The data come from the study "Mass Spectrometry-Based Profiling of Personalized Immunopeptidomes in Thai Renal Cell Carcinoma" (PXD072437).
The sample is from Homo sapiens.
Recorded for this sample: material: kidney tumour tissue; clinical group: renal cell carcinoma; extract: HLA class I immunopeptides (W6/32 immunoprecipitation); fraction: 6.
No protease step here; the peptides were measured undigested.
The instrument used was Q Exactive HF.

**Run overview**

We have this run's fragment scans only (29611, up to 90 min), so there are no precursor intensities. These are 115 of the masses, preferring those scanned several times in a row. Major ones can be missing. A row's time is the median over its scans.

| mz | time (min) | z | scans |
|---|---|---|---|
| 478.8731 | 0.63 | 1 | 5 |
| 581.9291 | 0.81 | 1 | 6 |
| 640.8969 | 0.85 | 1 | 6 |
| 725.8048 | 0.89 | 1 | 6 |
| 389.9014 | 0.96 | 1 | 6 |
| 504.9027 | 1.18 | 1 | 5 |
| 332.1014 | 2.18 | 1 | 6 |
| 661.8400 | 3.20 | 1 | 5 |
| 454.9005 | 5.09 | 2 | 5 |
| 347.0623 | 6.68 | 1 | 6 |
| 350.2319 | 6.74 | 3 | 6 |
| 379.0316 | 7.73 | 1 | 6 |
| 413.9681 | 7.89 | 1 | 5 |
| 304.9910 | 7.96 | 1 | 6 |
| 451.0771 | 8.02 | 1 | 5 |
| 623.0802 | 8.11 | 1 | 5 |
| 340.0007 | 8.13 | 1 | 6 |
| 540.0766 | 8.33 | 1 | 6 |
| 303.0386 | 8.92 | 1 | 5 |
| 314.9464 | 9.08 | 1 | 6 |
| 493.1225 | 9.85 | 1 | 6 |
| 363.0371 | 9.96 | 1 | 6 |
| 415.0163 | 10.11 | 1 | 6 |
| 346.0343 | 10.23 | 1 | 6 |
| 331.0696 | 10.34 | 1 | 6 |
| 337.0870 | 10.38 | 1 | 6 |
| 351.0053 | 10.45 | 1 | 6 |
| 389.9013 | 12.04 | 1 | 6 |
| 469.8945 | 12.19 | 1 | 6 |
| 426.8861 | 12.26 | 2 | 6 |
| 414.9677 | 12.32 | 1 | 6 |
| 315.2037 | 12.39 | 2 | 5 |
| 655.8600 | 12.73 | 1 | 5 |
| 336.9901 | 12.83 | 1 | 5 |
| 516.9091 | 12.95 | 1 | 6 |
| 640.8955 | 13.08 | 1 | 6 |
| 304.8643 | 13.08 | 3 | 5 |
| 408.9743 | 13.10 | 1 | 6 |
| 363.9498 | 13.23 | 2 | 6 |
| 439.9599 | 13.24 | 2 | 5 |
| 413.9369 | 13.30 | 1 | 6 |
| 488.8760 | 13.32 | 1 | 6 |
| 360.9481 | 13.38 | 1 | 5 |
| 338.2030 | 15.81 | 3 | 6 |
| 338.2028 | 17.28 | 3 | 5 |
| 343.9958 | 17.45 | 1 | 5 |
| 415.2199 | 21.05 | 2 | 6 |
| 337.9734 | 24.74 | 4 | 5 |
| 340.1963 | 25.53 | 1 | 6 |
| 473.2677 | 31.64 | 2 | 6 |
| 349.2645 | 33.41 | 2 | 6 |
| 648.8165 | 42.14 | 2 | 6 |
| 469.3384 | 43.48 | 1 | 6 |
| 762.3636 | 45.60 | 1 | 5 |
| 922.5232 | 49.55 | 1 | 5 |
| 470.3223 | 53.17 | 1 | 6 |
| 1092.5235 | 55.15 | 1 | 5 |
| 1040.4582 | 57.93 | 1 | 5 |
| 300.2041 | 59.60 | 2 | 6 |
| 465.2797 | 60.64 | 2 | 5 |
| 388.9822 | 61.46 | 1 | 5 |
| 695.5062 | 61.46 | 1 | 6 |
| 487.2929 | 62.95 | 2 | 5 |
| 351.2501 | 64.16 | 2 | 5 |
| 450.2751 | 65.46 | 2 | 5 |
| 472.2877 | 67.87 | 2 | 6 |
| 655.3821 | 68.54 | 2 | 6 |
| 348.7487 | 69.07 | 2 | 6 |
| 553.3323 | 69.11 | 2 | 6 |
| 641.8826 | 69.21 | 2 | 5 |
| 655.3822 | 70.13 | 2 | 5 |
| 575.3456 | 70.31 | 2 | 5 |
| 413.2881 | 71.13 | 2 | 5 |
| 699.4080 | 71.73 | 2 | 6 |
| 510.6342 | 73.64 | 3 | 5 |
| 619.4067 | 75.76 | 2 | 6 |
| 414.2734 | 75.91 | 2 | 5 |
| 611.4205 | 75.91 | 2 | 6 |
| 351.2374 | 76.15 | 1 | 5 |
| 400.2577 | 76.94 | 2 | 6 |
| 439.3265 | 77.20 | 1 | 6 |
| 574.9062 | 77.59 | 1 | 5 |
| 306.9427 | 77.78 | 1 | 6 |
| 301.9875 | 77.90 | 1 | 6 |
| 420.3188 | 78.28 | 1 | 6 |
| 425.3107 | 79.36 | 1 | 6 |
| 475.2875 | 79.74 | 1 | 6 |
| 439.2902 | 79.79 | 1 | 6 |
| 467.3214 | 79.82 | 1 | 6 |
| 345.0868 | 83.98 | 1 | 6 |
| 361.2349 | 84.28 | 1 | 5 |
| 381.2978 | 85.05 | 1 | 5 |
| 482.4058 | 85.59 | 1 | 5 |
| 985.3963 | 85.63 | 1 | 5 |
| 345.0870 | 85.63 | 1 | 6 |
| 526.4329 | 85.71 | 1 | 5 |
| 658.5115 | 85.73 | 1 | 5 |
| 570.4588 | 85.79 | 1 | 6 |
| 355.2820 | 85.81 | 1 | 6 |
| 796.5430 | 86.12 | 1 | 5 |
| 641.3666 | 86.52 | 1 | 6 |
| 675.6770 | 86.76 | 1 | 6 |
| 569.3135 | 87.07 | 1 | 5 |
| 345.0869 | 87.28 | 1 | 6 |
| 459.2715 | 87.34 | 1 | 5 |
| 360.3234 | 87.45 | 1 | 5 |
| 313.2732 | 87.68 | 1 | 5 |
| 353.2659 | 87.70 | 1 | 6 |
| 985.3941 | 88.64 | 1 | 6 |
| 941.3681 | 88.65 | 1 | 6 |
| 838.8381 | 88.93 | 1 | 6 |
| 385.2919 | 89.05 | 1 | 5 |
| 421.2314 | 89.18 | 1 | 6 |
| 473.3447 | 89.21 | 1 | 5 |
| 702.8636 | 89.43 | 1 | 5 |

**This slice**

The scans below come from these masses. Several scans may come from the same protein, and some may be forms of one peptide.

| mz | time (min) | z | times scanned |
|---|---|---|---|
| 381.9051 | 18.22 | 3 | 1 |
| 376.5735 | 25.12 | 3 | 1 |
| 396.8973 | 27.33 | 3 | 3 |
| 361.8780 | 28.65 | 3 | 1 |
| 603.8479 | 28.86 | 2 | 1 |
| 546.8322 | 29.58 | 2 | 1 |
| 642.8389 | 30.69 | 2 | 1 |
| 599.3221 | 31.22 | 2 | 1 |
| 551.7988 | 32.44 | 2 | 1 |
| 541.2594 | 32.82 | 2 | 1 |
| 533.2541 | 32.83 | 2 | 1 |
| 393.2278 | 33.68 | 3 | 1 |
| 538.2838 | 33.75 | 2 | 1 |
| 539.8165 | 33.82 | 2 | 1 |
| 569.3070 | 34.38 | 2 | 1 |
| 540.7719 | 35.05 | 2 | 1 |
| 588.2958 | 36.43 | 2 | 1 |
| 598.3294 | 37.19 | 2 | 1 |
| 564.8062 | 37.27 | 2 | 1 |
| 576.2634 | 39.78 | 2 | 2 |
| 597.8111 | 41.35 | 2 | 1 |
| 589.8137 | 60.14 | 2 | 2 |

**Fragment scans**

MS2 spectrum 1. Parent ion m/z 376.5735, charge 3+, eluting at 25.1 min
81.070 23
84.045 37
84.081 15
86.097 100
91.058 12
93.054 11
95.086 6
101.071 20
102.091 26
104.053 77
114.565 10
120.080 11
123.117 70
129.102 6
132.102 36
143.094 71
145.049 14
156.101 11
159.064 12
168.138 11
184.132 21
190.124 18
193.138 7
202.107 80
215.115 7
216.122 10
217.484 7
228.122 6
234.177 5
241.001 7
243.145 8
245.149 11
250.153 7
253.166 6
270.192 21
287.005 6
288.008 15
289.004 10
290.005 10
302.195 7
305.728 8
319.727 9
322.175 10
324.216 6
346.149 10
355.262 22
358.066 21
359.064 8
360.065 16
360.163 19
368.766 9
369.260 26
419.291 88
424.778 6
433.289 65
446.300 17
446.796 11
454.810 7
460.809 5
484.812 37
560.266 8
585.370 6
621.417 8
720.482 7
Annotated peaks: 132.10 (y1) | 270.19 (b2) | 319.73 (b5²⁺) | 369.26 (b6²⁺) | 433.29 (b7²⁺) | 253.17 (b2-NH3) | 621.42 (b5-NH3) | 720.48 (b6-NH3) | 424.78 (b7-NH3²⁺) | 84.05 (imm(Q-NH3)) | 86.10 (imm(L/I)) | 101.07 (imm(Q)) | 104.05 (imm(M))
Potential peptides:
1) IRIRVVQML (99%)
From: DNA-dependent protein kinase catalytic subunit (PRKDC, P78527)

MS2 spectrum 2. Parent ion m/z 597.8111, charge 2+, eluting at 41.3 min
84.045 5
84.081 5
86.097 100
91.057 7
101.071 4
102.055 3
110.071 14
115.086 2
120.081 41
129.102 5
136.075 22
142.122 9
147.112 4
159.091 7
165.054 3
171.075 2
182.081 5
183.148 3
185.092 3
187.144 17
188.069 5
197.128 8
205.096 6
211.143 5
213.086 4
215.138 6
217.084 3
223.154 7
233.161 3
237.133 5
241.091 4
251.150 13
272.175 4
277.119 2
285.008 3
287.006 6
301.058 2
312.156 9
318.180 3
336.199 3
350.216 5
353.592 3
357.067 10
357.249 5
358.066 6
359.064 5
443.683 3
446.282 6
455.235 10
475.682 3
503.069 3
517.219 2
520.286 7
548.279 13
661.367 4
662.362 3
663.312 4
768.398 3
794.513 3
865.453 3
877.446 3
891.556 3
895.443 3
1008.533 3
Annotated peaks: 205.10 (y1) | 318.18 (y2) | 455.24 (y3) | 768.40 (y6) | 865.45 (y7) | 215.14 (b2) | 877.45 (b8) | 197.13 (b2-H2O) | 312.16 (b3-H2O) | 187.14 (a2) | 336.20 (VVH internal) | 350.22 (VHI internal) | 548.28 (PDVVH internal) | 661.37 (PDVVHI internal) | 86.10 (imm(L/I)) | 110.07 (imm(H)) | 159.09 (imm(W))
Potential peptides:
1) ITDPDVVHIW (99%)
From: Plexin-C1 (PLXNC1, O60486)

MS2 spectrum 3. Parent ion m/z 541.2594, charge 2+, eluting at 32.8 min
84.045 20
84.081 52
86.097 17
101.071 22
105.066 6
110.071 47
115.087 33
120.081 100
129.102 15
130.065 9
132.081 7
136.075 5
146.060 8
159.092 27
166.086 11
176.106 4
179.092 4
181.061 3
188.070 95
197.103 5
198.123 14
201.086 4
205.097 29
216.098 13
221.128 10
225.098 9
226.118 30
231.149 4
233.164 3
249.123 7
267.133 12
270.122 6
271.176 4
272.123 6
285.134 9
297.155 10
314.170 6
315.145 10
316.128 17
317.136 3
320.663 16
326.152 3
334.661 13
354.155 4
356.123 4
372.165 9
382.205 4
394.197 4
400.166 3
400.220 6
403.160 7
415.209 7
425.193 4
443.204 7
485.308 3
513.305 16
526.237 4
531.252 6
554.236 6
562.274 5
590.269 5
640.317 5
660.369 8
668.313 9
Annotated peaks: 166.09 (y1) | 267.13 (y2) | 226.12 (b2) | 297.16 (b3) | 531.25 (b5) | 668.31 (b6) | 334.66 (b6²⁺) | 249.12 (y2-H2O) | 198.12 (a2) | 640.32 (a6) | 354.16 (FSH-H2O internal) | 372.17 (FSH internal) | 443.20 (AFSH internal) | 84.05 (imm(Q-NH3)) | 101.07 (imm(Q)) | 110.07 (imm(H)) | 120.08 (imm(F))
Potential peptides:
1) PQAFSHFTF (98%)
From: Eukaryotic elongation factor 2 kinase (EEF2K, O00418)

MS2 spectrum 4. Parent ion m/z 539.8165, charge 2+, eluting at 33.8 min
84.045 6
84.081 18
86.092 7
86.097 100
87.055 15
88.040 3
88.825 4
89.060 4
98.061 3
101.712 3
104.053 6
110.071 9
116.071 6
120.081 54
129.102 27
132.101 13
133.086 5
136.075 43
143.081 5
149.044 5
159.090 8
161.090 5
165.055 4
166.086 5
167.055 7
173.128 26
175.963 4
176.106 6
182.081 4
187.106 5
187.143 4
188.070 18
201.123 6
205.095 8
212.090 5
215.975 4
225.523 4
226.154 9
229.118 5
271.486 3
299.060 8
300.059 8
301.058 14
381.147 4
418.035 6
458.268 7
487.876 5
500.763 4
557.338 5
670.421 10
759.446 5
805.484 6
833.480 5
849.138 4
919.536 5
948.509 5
Annotated peaks: 132.10 (y1) | 458.27 (b4) | 557.34 (b5) | 670.42 (b6) | 833.48 (b7) | 229.12 (y2-NH3) | 161.09 (a2) | 805.48 (a7) | 86.10 (imm(L/I)) | 87.06 (imm(N)) | 136.08 (imm(Y))
Potential peptides:
1) STLRVLYNL (98%)
From: Alpha-parvin (PARVA, Q9NVD7) (or a close relative)

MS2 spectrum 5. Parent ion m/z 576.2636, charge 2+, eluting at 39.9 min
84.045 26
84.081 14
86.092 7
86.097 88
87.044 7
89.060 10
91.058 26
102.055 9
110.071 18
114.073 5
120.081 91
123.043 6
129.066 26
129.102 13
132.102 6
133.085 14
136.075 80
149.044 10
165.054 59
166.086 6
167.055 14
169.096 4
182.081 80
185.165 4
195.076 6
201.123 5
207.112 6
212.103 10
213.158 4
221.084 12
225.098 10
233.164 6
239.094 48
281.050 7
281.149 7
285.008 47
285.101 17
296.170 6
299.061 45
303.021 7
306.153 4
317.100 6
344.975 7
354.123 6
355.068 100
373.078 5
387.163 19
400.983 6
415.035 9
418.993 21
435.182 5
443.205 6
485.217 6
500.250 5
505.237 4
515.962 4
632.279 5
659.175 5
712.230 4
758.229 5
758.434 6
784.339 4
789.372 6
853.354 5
Annotated peaks: 182.08 (y1) | 281.15 (y2) | 505.24 (y4) | 387.16 (b3) | 500.25 (b4) | 784.34 (b6) | 853.35 (b7-H2O) | 84.05 (a1) | 212.10 (a2) | 485.22 (LM(ox)HS internal) | 86.10 (imm(L/I)) | 110.07 (imm(H)) | 120.08 (imm(F)) | 136.08 (imm(Y))
Potential peptides:
1) (pyro)-QQFLM(ox)HSVY (99%)
From: BMP-2-inducible protein kinase (BMP2K, Q9NSY1)

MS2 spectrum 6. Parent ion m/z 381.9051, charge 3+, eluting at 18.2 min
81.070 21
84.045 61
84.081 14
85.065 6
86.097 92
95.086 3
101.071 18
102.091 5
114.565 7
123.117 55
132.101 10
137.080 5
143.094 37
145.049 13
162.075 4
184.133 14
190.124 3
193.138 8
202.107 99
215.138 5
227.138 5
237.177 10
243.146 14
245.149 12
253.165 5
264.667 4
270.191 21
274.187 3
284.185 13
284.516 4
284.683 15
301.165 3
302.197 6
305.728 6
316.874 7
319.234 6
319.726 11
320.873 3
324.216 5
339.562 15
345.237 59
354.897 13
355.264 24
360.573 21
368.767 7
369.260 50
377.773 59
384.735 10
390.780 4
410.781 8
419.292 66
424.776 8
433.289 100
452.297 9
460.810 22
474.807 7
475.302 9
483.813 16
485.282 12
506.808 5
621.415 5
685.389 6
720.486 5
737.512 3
Relative to scan 1, the neutral mass is about 15.99 Da heavier. Shared peaks include scan 1's b2, b5²⁺, b6²⁺, b7²⁺ and y1.
Annotated peaks: 132.10 (y1) | 270.19 (b2) | 319.73 (b5²⁺) | 737.51 (b6) | 369.26 (b6²⁺) | 433.29 (b7²⁺) | 506.81 (b8²⁺) | 215.14 (y2-CH4SO) | 253.17 (b2-NH3) | 621.42 (b5-NH3) | 720.49 (b6-NH3) | 424.78 (b7-NH3²⁺) | 360.57 (precursor-CH4SO³⁺) | 84.05 (imm(Q-NH3)) | 86.10 (imm(L/I)) | 101.07 (imm(Q))
Potential peptides:
1) IRIRVVQM(ox)L (99%)
From: DNA-dependent protein kinase catalytic subunit (PRKDC, P78527)

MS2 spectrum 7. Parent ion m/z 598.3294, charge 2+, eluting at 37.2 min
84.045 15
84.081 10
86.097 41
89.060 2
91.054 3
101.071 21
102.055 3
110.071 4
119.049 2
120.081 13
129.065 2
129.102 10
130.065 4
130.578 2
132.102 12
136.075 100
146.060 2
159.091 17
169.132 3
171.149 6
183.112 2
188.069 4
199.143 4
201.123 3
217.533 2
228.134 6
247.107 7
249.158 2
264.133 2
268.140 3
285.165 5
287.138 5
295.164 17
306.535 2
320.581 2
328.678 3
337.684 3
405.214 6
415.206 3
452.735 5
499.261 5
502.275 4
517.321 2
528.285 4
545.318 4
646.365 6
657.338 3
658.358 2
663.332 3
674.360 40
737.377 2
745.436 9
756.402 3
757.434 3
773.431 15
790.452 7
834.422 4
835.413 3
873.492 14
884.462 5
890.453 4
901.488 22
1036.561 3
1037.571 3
Annotated peaks: 132.10 (y1) | 295.16 (y2) | 285.17 (b2) | 545.32 (b4) | 674.36 (b5) | 337.68 (b5²⁺) | 773.43 (b6) | 901.49 (b7) | 405.21 (y3-H2O) | 268.14 (b2-NH3) | 415.21 (b3-NH3) | 657.34 (b5-NH3) | 328.68 (b5-H2O²⁺) | 756.40 (b6-NH3) | 884.46 (b7-NH3) | 101.07 (a1) | 517.32 (a4) | 646.37 (a5) | 745.44 (a6) | 873.49 (a7) | 228.13 (VQ internal) | 84.05 (imm(E-H2O)) | 86.10 (imm(L/I)) | 102.06 (imm(E)) | 120.08 (imm(F)) | 136.08 (imm(Y))
Potential peptides:
1) QRFLEVQYL (99%)
From: Plectin (PLEC, Q15149)

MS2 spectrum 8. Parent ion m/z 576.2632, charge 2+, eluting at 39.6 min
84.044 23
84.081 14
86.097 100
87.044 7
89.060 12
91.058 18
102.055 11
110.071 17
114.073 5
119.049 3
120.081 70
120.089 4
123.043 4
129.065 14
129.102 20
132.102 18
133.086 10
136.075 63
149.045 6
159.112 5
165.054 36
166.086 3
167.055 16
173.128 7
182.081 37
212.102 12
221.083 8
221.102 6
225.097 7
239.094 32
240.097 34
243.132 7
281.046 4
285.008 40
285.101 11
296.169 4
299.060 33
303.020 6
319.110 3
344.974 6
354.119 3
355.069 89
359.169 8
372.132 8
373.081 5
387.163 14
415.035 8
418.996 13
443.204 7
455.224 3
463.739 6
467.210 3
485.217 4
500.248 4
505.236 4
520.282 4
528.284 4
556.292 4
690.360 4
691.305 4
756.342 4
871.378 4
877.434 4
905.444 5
Same precursor as scan 5 and at about the same time. Recurring here: that scan's b3, b4, y1 and y4.
Annotated peaks: 182.08 (y1) | 505.24 (y4) | 240.10 (b2) | 387.16 (b3) | 500.25 (b4) | 871.38 (b7) | 84.04 (a1) | 212.10 (a2) | 359.17 (a3) | 225.10 (HS internal) | 285.10 (M(ox)H internal) | 354.12 (M(ox)HS-H2O internal) | 372.13 (M(ox)HS internal) | 485.22 (LM(ox)HS internal) | 86.10 (imm(L/I)) | 110.07 (imm(H)) | 120.08 (imm(F)) | 136.08 (imm(Y))
Potential peptides:
1) (pyro)-QQFLM(ox)HSVY (99%)
From: BMP-2-inducible protein kinase (BMP2K, Q9NSY1)

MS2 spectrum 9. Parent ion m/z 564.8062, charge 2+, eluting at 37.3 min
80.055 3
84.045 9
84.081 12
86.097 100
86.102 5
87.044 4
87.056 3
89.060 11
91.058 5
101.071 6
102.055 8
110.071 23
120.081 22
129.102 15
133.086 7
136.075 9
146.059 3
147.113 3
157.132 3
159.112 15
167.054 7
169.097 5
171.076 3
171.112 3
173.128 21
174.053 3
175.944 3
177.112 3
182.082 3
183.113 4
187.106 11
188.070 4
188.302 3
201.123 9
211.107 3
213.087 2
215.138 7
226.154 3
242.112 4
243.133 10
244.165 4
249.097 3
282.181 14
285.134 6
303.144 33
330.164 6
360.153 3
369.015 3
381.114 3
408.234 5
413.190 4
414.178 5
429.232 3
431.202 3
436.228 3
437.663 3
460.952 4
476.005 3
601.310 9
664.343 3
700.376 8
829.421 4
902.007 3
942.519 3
Annotated peaks: 303.14 (y2) | 431.20 (y3) | 601.31 (y5) | 700.38 (y6) | 829.42 (y7) | 942.52 (y8) | 187.11 (b2) | 429.23 (b4) | 285.13 (y2-H2O) | 413.19 (y3-H2O) | 414.18 (y3-NH3) | 169.10 (b2-H2O) | 282.18 (b3-H2O) | 159.11 (a2) | 171.11 (GL internal) | 173.13 (SL-CO internal) | 183.11 (SL-H2O internal) | 201.12 (SL internal) | 215.14 (LE-CO internal) | 243.13 (LE internal) | 330.16 (SLE internal) | 436.23 (GLQH internal) | 84.05 (imm(E-H2O)) | 86.10 (imm(L/I)) | 101.07 (imm(Q)) | 102.06 (imm(E)) | 110.07 (imm(H)) | 120.08 (imm(F))
Potential peptides:
1) VSLEVGLQHF (99%)
From: Protein PML (PML, P29590)

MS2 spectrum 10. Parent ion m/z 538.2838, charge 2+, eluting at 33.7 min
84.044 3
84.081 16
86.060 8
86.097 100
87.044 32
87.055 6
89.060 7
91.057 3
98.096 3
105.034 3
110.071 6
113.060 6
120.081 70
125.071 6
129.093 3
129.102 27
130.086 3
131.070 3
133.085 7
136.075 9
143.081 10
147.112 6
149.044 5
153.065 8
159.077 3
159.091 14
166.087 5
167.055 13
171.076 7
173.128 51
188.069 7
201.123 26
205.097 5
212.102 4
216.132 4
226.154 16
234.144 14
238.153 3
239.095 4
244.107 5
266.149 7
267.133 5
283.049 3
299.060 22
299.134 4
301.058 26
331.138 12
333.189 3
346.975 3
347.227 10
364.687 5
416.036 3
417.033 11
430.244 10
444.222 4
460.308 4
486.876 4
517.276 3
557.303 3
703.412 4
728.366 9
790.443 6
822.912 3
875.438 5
Annotated peaks: 205.10 (y1) | 333.19 (y2) | 430.24 (y3) | 517.28 (y4) | 728.37 (y6) | 364.69 (y6²⁺) | 875.44 (y7) | 201.12 (b2) | 173.13 (a2) | 212.10 (PN internal) | 226.15 (PK internal) | 299.13 (PNS internal) | 84.08 (imm(K-NH3)) | 86.10 (imm(L/I)) | 87.06 (imm(N)) | 120.08 (imm(F)) | 159.09 (imm(W))
Potential peptides:
1) SLFPNSPKW (99%)
From: Matrilysin (MMP7, P09237)

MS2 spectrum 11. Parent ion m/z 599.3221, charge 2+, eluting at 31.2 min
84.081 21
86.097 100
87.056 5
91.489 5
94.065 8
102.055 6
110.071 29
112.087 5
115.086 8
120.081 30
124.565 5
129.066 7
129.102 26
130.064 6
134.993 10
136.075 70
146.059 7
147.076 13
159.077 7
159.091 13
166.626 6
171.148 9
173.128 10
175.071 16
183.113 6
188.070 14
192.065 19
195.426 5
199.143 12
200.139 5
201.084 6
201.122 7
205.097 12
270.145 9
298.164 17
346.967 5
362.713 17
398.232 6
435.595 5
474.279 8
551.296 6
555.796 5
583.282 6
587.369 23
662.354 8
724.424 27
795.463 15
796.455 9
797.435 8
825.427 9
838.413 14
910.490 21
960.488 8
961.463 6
Annotated peaks: 205.10 (y1) | 474.28 (y3) | 587.37 (y4) | 724.42 (y5) | 362.71 (y5²⁺) | 795.46 (y6) | 398.23 (y6²⁺) | 910.49 (y7) | 555.80 (y9²⁺) | 175.07 (b2) | 270.15 (b3-H2O) | 147.08 (a2) | 173.13 (SL-CO internal) | 183.11 (SL-H2O internal) | 201.12 (SL internal) | 86.10 (imm(L/I)) | 110.07 (imm(H)) | 112.09 (imm(R-NH3)) | 159.09 (imm(W))
Potential peptides:
1) SSLDAHIRLW (99%)
From: Superkiller complex protein 8 (SKIC8, Q9GZS3)

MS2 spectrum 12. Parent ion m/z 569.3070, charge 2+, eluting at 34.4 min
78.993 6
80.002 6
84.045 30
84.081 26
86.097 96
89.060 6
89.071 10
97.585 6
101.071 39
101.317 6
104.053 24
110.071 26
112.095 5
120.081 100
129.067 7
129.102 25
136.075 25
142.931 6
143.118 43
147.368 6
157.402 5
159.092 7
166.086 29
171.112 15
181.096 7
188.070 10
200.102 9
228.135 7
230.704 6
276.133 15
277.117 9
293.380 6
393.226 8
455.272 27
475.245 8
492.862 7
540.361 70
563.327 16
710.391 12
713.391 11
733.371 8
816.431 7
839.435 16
Annotated peaks: 166.09 (y1) | 393.23 (y3) | 563.33 (y5) | 710.39 (y6) | 839.44 (y7) | 171.11 (b2) | 816.43 (b8) | 475.25 (y8-H2O²⁺) | 143.12 (a2) | 228.14 (VQ internal) | 277.12 (EF internal) | 84.05 (imm(E-H2O)) | 86.10 (imm(L/I)) | 101.07 (imm(Q)) | 120.08 (imm(F))
Potential peptides:
1) AVQEFGLARF (99%)
From: PRELI domain-containing protein 1, mitochondrial (PRELID1, Q9Y255)

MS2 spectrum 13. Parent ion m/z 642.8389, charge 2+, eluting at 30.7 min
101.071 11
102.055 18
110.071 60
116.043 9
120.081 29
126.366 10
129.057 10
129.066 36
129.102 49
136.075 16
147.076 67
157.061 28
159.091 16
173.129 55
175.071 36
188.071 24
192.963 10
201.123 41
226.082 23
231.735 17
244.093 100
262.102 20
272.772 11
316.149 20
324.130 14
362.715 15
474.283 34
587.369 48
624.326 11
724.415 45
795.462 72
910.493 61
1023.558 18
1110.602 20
Compared with scan 11, this peptide measures about 87.03 Da heavier. Recurring here: that scan's b2, y3, y4, y5, y5²⁺, y6 and y7.
Annotated peaks: 474.28 (y3) | 587.37 (y4) | 724.42 (y5) | 362.72 (y5²⁺) | 795.46 (y6) | 910.49 (y7) | 1023.56 (y8) | 1110.60 (y9) | 175.07 (b2) | 262.10 (b3) | 157.06 (b2-H2O) | 244.09 (b3-H2O) | 147.08 (a2) | 173.13 (SL-CO internal) | 201.12 (SL internal) | 316.15 (SLD internal) | 324.13 (DAH internal) | 110.07 (imm(H)) | 159.09 (imm(W))
Potential peptides:
1) SSSLDAHIRLW (99%)
From: Superkiller complex protein 8 (SKIC8, Q9GZS3)

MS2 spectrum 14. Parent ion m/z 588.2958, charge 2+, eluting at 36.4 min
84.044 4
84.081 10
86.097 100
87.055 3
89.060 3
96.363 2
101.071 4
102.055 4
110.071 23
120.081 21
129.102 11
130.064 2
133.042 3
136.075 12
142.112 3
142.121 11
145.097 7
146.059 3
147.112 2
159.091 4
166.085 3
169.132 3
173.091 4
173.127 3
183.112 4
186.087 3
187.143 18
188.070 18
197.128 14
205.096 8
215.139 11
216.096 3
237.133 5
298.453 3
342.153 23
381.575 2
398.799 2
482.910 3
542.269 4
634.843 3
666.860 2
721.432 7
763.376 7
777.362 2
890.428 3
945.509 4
Annotated peaks: 205.10 (y1) | 342.15 (y2) | 542.27 (y4) | 215.14 (b2) | 197.13 (b2-H2O) | 187.14 (a2) | 145.10 (TA-CO internal) | 173.09 (TA internal) | 186.09 (AN internal) | 237.13 (VH internal) | 86.10 (imm(L/I)) | 87.06 (imm(N)) | 110.07 (imm(H)) | 120.08 (imm(F)) | 159.09 (imm(W))
Potential peptides:
1) ITANSFTVHW (99%)
From: Fibronectin (FN1, P02751)

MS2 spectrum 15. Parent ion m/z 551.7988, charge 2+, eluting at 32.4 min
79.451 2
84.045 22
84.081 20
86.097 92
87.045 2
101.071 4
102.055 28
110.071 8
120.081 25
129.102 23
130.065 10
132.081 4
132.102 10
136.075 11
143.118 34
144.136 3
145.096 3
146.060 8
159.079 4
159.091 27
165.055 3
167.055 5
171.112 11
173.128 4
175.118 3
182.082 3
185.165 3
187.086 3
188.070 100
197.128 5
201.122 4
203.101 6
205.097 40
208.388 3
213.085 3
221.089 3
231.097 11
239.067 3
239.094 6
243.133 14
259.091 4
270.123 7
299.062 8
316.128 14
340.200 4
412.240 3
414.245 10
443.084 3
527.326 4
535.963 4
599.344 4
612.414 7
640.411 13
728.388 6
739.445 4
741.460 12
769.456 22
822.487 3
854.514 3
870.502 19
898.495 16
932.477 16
Annotated peaks: 205.10 (y1) | 932.48 (y7) | 171.11 (b2) | 414.25 (b4) | 527.33 (b5) | 640.41 (b6) | 769.46 (b7) | 898.50 (b8) | 187.09 (y1-H2O) | 316.13 (y2-H2O) | 143.12 (a2) | 612.41 (a6) | 741.46 (a7) | 870.50 (a8) | 84.05 (imm(E-H2O)) | 86.10 (imm(L/I)) | 102.06 (imm(E)) | 159.09 (imm(W))
Potential peptides:
1) AVSRILEEW (99%)
From: WW domain-containing oxidoreductase (WWOX, Q9NZC7)

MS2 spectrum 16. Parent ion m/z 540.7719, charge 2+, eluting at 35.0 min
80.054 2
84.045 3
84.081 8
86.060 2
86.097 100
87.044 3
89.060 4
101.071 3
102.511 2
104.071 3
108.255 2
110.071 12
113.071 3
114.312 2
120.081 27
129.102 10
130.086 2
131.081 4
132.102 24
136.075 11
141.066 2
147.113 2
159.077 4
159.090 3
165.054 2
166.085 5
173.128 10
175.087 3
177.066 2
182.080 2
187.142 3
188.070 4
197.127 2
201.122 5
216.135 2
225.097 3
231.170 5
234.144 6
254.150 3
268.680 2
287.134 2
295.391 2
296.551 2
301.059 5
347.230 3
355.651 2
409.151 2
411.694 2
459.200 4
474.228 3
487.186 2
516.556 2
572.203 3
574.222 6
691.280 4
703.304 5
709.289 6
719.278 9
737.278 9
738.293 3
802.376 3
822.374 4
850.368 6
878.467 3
Annotated peaks: 132.10 (y1) | 231.17 (y2) | 487.19 (b4) | 574.22 (b5) | 737.28 (b6) | 850.37 (b7) | 719.28 (b6-H2O) | 709.29 (a6) | 822.37 (a7) | 225.10 (HS internal) | 86.10 (imm(L/I)) | 110.07 (imm(H)) | 120.08 (imm(F)) | 136.08 (imm(Y))
Potential peptides:
1) FSDHSYLVL (99%)
From: Zinc finger protein 597 (ZNF597, Q96LX8)

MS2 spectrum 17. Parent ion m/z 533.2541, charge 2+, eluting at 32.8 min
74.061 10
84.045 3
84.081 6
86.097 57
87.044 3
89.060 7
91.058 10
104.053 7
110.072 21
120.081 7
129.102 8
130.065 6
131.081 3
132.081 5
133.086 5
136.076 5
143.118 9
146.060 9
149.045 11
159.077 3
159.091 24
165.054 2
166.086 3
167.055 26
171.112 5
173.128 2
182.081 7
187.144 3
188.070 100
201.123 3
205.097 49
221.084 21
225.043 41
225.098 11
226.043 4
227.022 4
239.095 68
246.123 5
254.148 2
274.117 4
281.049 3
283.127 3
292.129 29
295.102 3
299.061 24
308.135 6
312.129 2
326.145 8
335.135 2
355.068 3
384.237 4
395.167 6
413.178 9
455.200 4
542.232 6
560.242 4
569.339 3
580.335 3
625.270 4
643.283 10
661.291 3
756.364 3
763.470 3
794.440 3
Annotated peaks: 205.10 (y1) | 292.13 (y2) | 326.15 (b3) | 413.18 (b4) | 560.24 (b5) | 661.29 (b6) | 274.12 (y2-H2O) | 308.14 (b3-H2O) | 395.17 (b4-H2O) | 542.23 (b5-H2O) | 643.28 (b6-H2O) | 756.36 (b7-H2O) | 74.06 (a1) | 312.13 (SHS internal) | 86.10 (imm(L/I)) | 110.07 (imm(H)) | 120.08 (imm(F)) | 159.09 (imm(W))
Potential peptides:
1) TSHSFTLSW (99%)
From: Oncostatin-M-specific receptor subunit beta (OSMR, Q99650)

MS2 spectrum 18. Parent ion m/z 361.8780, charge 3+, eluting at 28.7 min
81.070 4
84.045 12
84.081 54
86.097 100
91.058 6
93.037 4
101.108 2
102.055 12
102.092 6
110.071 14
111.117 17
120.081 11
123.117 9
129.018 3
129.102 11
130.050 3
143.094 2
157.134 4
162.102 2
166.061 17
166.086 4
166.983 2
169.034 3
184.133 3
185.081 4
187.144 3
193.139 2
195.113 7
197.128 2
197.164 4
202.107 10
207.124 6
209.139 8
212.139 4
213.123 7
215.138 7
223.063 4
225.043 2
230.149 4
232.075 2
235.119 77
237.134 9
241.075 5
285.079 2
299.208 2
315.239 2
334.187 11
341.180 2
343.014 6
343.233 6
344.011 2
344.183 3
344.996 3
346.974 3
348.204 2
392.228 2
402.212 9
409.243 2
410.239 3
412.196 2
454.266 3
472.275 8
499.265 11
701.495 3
Annotated peaks: 166.09 (y1) | 402.21 (y3) | 499.27 (y4) | 230.15 (b2) | 343.23 (b3) | 472.28 (b4) | 410.24 (b7²⁺) | 212.14 (b2-H2O) | 213.12 (b2-NH3) | 454.27 (b4-H2O) | 101.11 (a1) | 315.24 (a3) | 334.19 (PHV internal) | 344.18 (TLE internal) | 348.20 (LPH internal) | 84.05 (imm(E-H2O)) | 84.08 (imm(K-NH3)) | 86.10 (imm(L/I)) | 102.06 (imm(E)) | 110.07 (imm(H)) | 120.08 (imm(F))
Potential peptides:
1) KTLELPHVF (99%)
From: Origin recognition complex subunit 5 (ORC5, O43913)

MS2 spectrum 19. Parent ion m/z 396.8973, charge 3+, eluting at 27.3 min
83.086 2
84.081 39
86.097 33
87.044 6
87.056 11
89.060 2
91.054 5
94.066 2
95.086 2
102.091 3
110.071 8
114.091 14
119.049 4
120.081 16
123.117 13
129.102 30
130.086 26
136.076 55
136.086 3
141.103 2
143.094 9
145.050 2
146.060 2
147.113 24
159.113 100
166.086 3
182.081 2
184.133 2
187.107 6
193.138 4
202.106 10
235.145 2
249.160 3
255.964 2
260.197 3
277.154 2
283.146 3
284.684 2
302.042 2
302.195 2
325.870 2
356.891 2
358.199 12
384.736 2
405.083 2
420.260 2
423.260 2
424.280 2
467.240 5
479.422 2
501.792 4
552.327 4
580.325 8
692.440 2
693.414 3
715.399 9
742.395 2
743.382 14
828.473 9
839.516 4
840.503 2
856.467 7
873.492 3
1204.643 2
Annotated peaks: 147.11 (y1) | 260.20 (y2) | 423.26 (y3) | 692.44 (y5) | 839.52 (y6) | 420.26 (y6²⁺) | 501.79 (y7²⁺) | 187.11 (b2) | 129.10 (y1-H2O) | 130.09 (y1-NH3) | 159.11 (a2) | 249.16 (LY-CO internal) | 277.15 (LY internal) | 467.24 (YFR internal) | 580.33 (YFRL internal) | 84.08 (imm(K-NH3)) | 86.10 (imm(L/I)) | 120.08 (imm(F)) | 136.08 (imm(Y))
Potential peptides:
1) SVYFRLYLK (99%)
From: Serine-protein kinase ATM (ATM, Q13315)

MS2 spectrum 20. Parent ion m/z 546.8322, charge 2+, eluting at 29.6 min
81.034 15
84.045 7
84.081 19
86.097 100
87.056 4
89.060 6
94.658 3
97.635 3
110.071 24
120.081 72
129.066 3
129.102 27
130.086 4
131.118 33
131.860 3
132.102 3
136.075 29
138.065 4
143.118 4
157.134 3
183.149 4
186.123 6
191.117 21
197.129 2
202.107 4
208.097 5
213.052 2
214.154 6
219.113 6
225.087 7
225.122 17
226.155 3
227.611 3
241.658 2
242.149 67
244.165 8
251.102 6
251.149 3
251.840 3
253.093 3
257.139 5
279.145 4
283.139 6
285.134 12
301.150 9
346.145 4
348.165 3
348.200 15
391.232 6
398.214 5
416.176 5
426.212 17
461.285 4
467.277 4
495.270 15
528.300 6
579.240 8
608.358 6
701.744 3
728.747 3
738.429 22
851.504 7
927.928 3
Annotated peaks: 244.17 (y2) | 391.23 (y3) | 738.43 (y6) | 851.50 (y7) | 242.15 (b2) | 129.10 (y1-H2O) | 130.09 (y1-NH3) | 226.16 (y2-H2O) | 225.12 (b2-NH3) | 214.15 (a2) | 251.15 (IH internal) | 257.14 (HF-CO internal) | 285.13 (HF internal) | 348.20 (PIH internal) | 398.21 (IHF internal) | 461.29 (IPIH internal) | 495.27 (PIHF internal) | 84.05 (imm(Q-NH3)) | 84.08 (imm(K-NH3)) | 86.10 (imm(L/I)) | 110.07 (imm(H)) | 120.08 (imm(F))
Potential peptides:
1) LQIPIHFPK (99%)
From: Glutathione S-transferase kappa 1 (GSTK1, Q9Y2Q3)

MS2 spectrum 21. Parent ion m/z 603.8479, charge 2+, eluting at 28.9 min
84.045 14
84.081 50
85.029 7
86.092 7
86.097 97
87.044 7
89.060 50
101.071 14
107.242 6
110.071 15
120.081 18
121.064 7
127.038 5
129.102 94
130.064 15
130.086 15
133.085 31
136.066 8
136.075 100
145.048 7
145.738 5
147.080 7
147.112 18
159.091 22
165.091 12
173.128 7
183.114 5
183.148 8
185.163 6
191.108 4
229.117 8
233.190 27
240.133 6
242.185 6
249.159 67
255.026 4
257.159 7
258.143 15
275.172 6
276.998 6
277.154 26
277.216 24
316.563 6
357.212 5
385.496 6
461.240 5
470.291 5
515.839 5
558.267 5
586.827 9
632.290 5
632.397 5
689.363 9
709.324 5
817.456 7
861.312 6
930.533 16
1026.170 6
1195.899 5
Annotated peaks: 147.11 (y1) | 275.17 (y2) | 689.36 (y5) | 817.46 (y6) | 930.53 (y7) | 277.15 (b2) | 129.10 (y1-H2O) | 130.09 (y1-NH3) | 257.16 (y2-H2O) | 258.14 (y2-NH3) | 249.16 (a2) | 229.12 (DL internal) | 242.19 (LK internal) | 357.21 (LKD internal) | 84.05 (imm(Q-NH3)) | 84.08 (imm(K-NH3)) | 86.10 (imm(L/I)) | 101.07 (imm(Q)) | 136.08 (imm(Y)) | 159.09 (imm(W))
Potential peptides:
1) YLLKDLWQK (99%)
From: Fibrinogen beta chain (FGB, P02675)

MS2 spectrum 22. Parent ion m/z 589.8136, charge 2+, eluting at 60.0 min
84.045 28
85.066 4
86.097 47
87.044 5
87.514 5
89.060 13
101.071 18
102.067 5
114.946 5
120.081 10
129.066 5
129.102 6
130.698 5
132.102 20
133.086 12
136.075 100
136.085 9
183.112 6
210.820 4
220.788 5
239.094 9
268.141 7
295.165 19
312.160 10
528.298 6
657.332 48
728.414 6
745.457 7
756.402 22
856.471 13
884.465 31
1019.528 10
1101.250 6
Against scan 7, this peptide measures about 17.03 Da lighter. The peaks in common include scan 7's y1 and y2. Moved by the same mass: that scan's b2 to 268.14, b4 to 528.30, b5 to 657.33, b6 to 756.40, b7 to 884.47.
Annotated peaks: 132.10 (y1) | 295.17 (y2) | 268.14 (b2) | 528.30 (b4) | 657.33 (b5) | 756.40 (b6) | 884.47 (b7) | 84.05 (a1) | 856.47 (a7) | 86.10 (imm(L/I)) | 101.07 (imm(Q)) | 120.08 (imm(F)) | 136.08 (imm(Y))
Potential peptides:
1) (pyro)-QRFLEVQYL (99%)
From: Plectin (PLEC, Q15149)

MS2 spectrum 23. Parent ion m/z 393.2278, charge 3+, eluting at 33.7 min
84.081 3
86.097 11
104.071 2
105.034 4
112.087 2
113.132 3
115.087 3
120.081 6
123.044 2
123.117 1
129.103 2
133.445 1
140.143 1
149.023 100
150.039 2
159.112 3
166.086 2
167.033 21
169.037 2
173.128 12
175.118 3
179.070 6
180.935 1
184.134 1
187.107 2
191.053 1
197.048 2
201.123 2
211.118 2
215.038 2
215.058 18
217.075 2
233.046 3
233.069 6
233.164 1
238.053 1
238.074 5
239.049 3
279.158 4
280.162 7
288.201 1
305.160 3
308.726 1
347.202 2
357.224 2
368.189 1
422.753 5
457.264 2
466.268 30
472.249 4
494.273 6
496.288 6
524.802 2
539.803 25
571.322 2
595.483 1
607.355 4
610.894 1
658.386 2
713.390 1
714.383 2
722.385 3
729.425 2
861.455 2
Annotated peaks: 166.09 (y1) | 494.27 (y4) | 607.36 (y5) | 722.39 (y6) | 496.29 (y8²⁺) | 539.80 (y9²⁺) | 187.11 (b2) | 571.32 (b5) | 305.16 (y2-NH3) | 861.46 (y7-NH3) | 159.11 (a2) | 357.22 (SLR internal) | 472.25 (SLRD internal) | 86.10 (imm(L/I)) | 112.09 (imm(R-NH3)) | 120.08 (imm(F))
Potential peptides:
1) VSLRDITARF (99%)
From: Protein DEPP1 (DEPP1, Q9NTK1)

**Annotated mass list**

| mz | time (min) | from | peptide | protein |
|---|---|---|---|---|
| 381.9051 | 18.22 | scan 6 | IRIRVVQM(ox)L | PRKDC |
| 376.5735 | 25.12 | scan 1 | IRIRVVQML | PRKDC |
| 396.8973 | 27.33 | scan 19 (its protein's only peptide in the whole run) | SVYFRLYLK | ATM (rests on one peptide) |
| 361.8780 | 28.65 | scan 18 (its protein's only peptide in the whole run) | KTLELPHVF | ORC5 (rests on one peptide) |
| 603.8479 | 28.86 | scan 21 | YLLKDLWQK | FGB |
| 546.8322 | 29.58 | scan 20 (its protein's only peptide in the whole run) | LQIPIHFPK | GSTK1 (rests on one peptide) |
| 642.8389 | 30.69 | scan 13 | SSSLDAHIRLW | SKIC8 |
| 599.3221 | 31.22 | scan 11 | SSLDAHIRLW | SKIC8 |
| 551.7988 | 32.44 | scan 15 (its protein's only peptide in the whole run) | AVSRILEEW | WWOX (rests on one peptide) |
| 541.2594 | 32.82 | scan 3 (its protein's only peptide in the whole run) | PQAFSHFTF | EEF2K (rests on one peptide) |
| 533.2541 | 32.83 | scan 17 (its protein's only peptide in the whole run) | TSHSFTLSW | OSMR (rests on one peptide) |
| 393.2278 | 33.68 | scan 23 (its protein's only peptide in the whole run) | VSLRDITARF | DEPP1 (rests on one peptide) |
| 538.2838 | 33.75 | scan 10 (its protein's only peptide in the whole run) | SLFPNSPKW | MMP7 (rests on one peptide) |
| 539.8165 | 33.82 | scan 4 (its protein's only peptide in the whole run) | STLRVLYNL | PARVA (or a close relative) (rests on one peptide) |
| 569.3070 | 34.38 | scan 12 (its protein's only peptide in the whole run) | AVQEFGLARF | PRELID1 (rests on one peptide) |
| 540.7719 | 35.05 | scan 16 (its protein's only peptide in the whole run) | FSDHSYLVL | ZNF597 (rests on one peptide) |
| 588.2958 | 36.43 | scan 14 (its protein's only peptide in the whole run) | ITANSFTVHW | FN1 (rests on one peptide) |
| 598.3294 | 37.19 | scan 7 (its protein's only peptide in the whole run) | QRFLEVQYL | PLEC (rests on one peptide) |
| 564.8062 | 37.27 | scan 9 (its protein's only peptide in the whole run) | VSLEVGLQHF | PML (rests on one peptide) |
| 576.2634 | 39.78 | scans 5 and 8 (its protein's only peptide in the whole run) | (pyro)-QQFLM(ox)HSVY | BMP2K (rests on one peptide) |
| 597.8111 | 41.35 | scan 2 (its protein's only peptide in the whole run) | ITDPDVVHIW | PLXNC1 (rests on one peptide) |
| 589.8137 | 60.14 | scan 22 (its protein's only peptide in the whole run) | (pyro)-QRFLEVQYL | PLEC (rests on one peptide) |

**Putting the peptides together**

- Scans 11 and 13: 2 peptides of Superkiller complex protein 8 (SKIC8, Q9GZS3). These scans cover residues 81-91 of its 305 residues.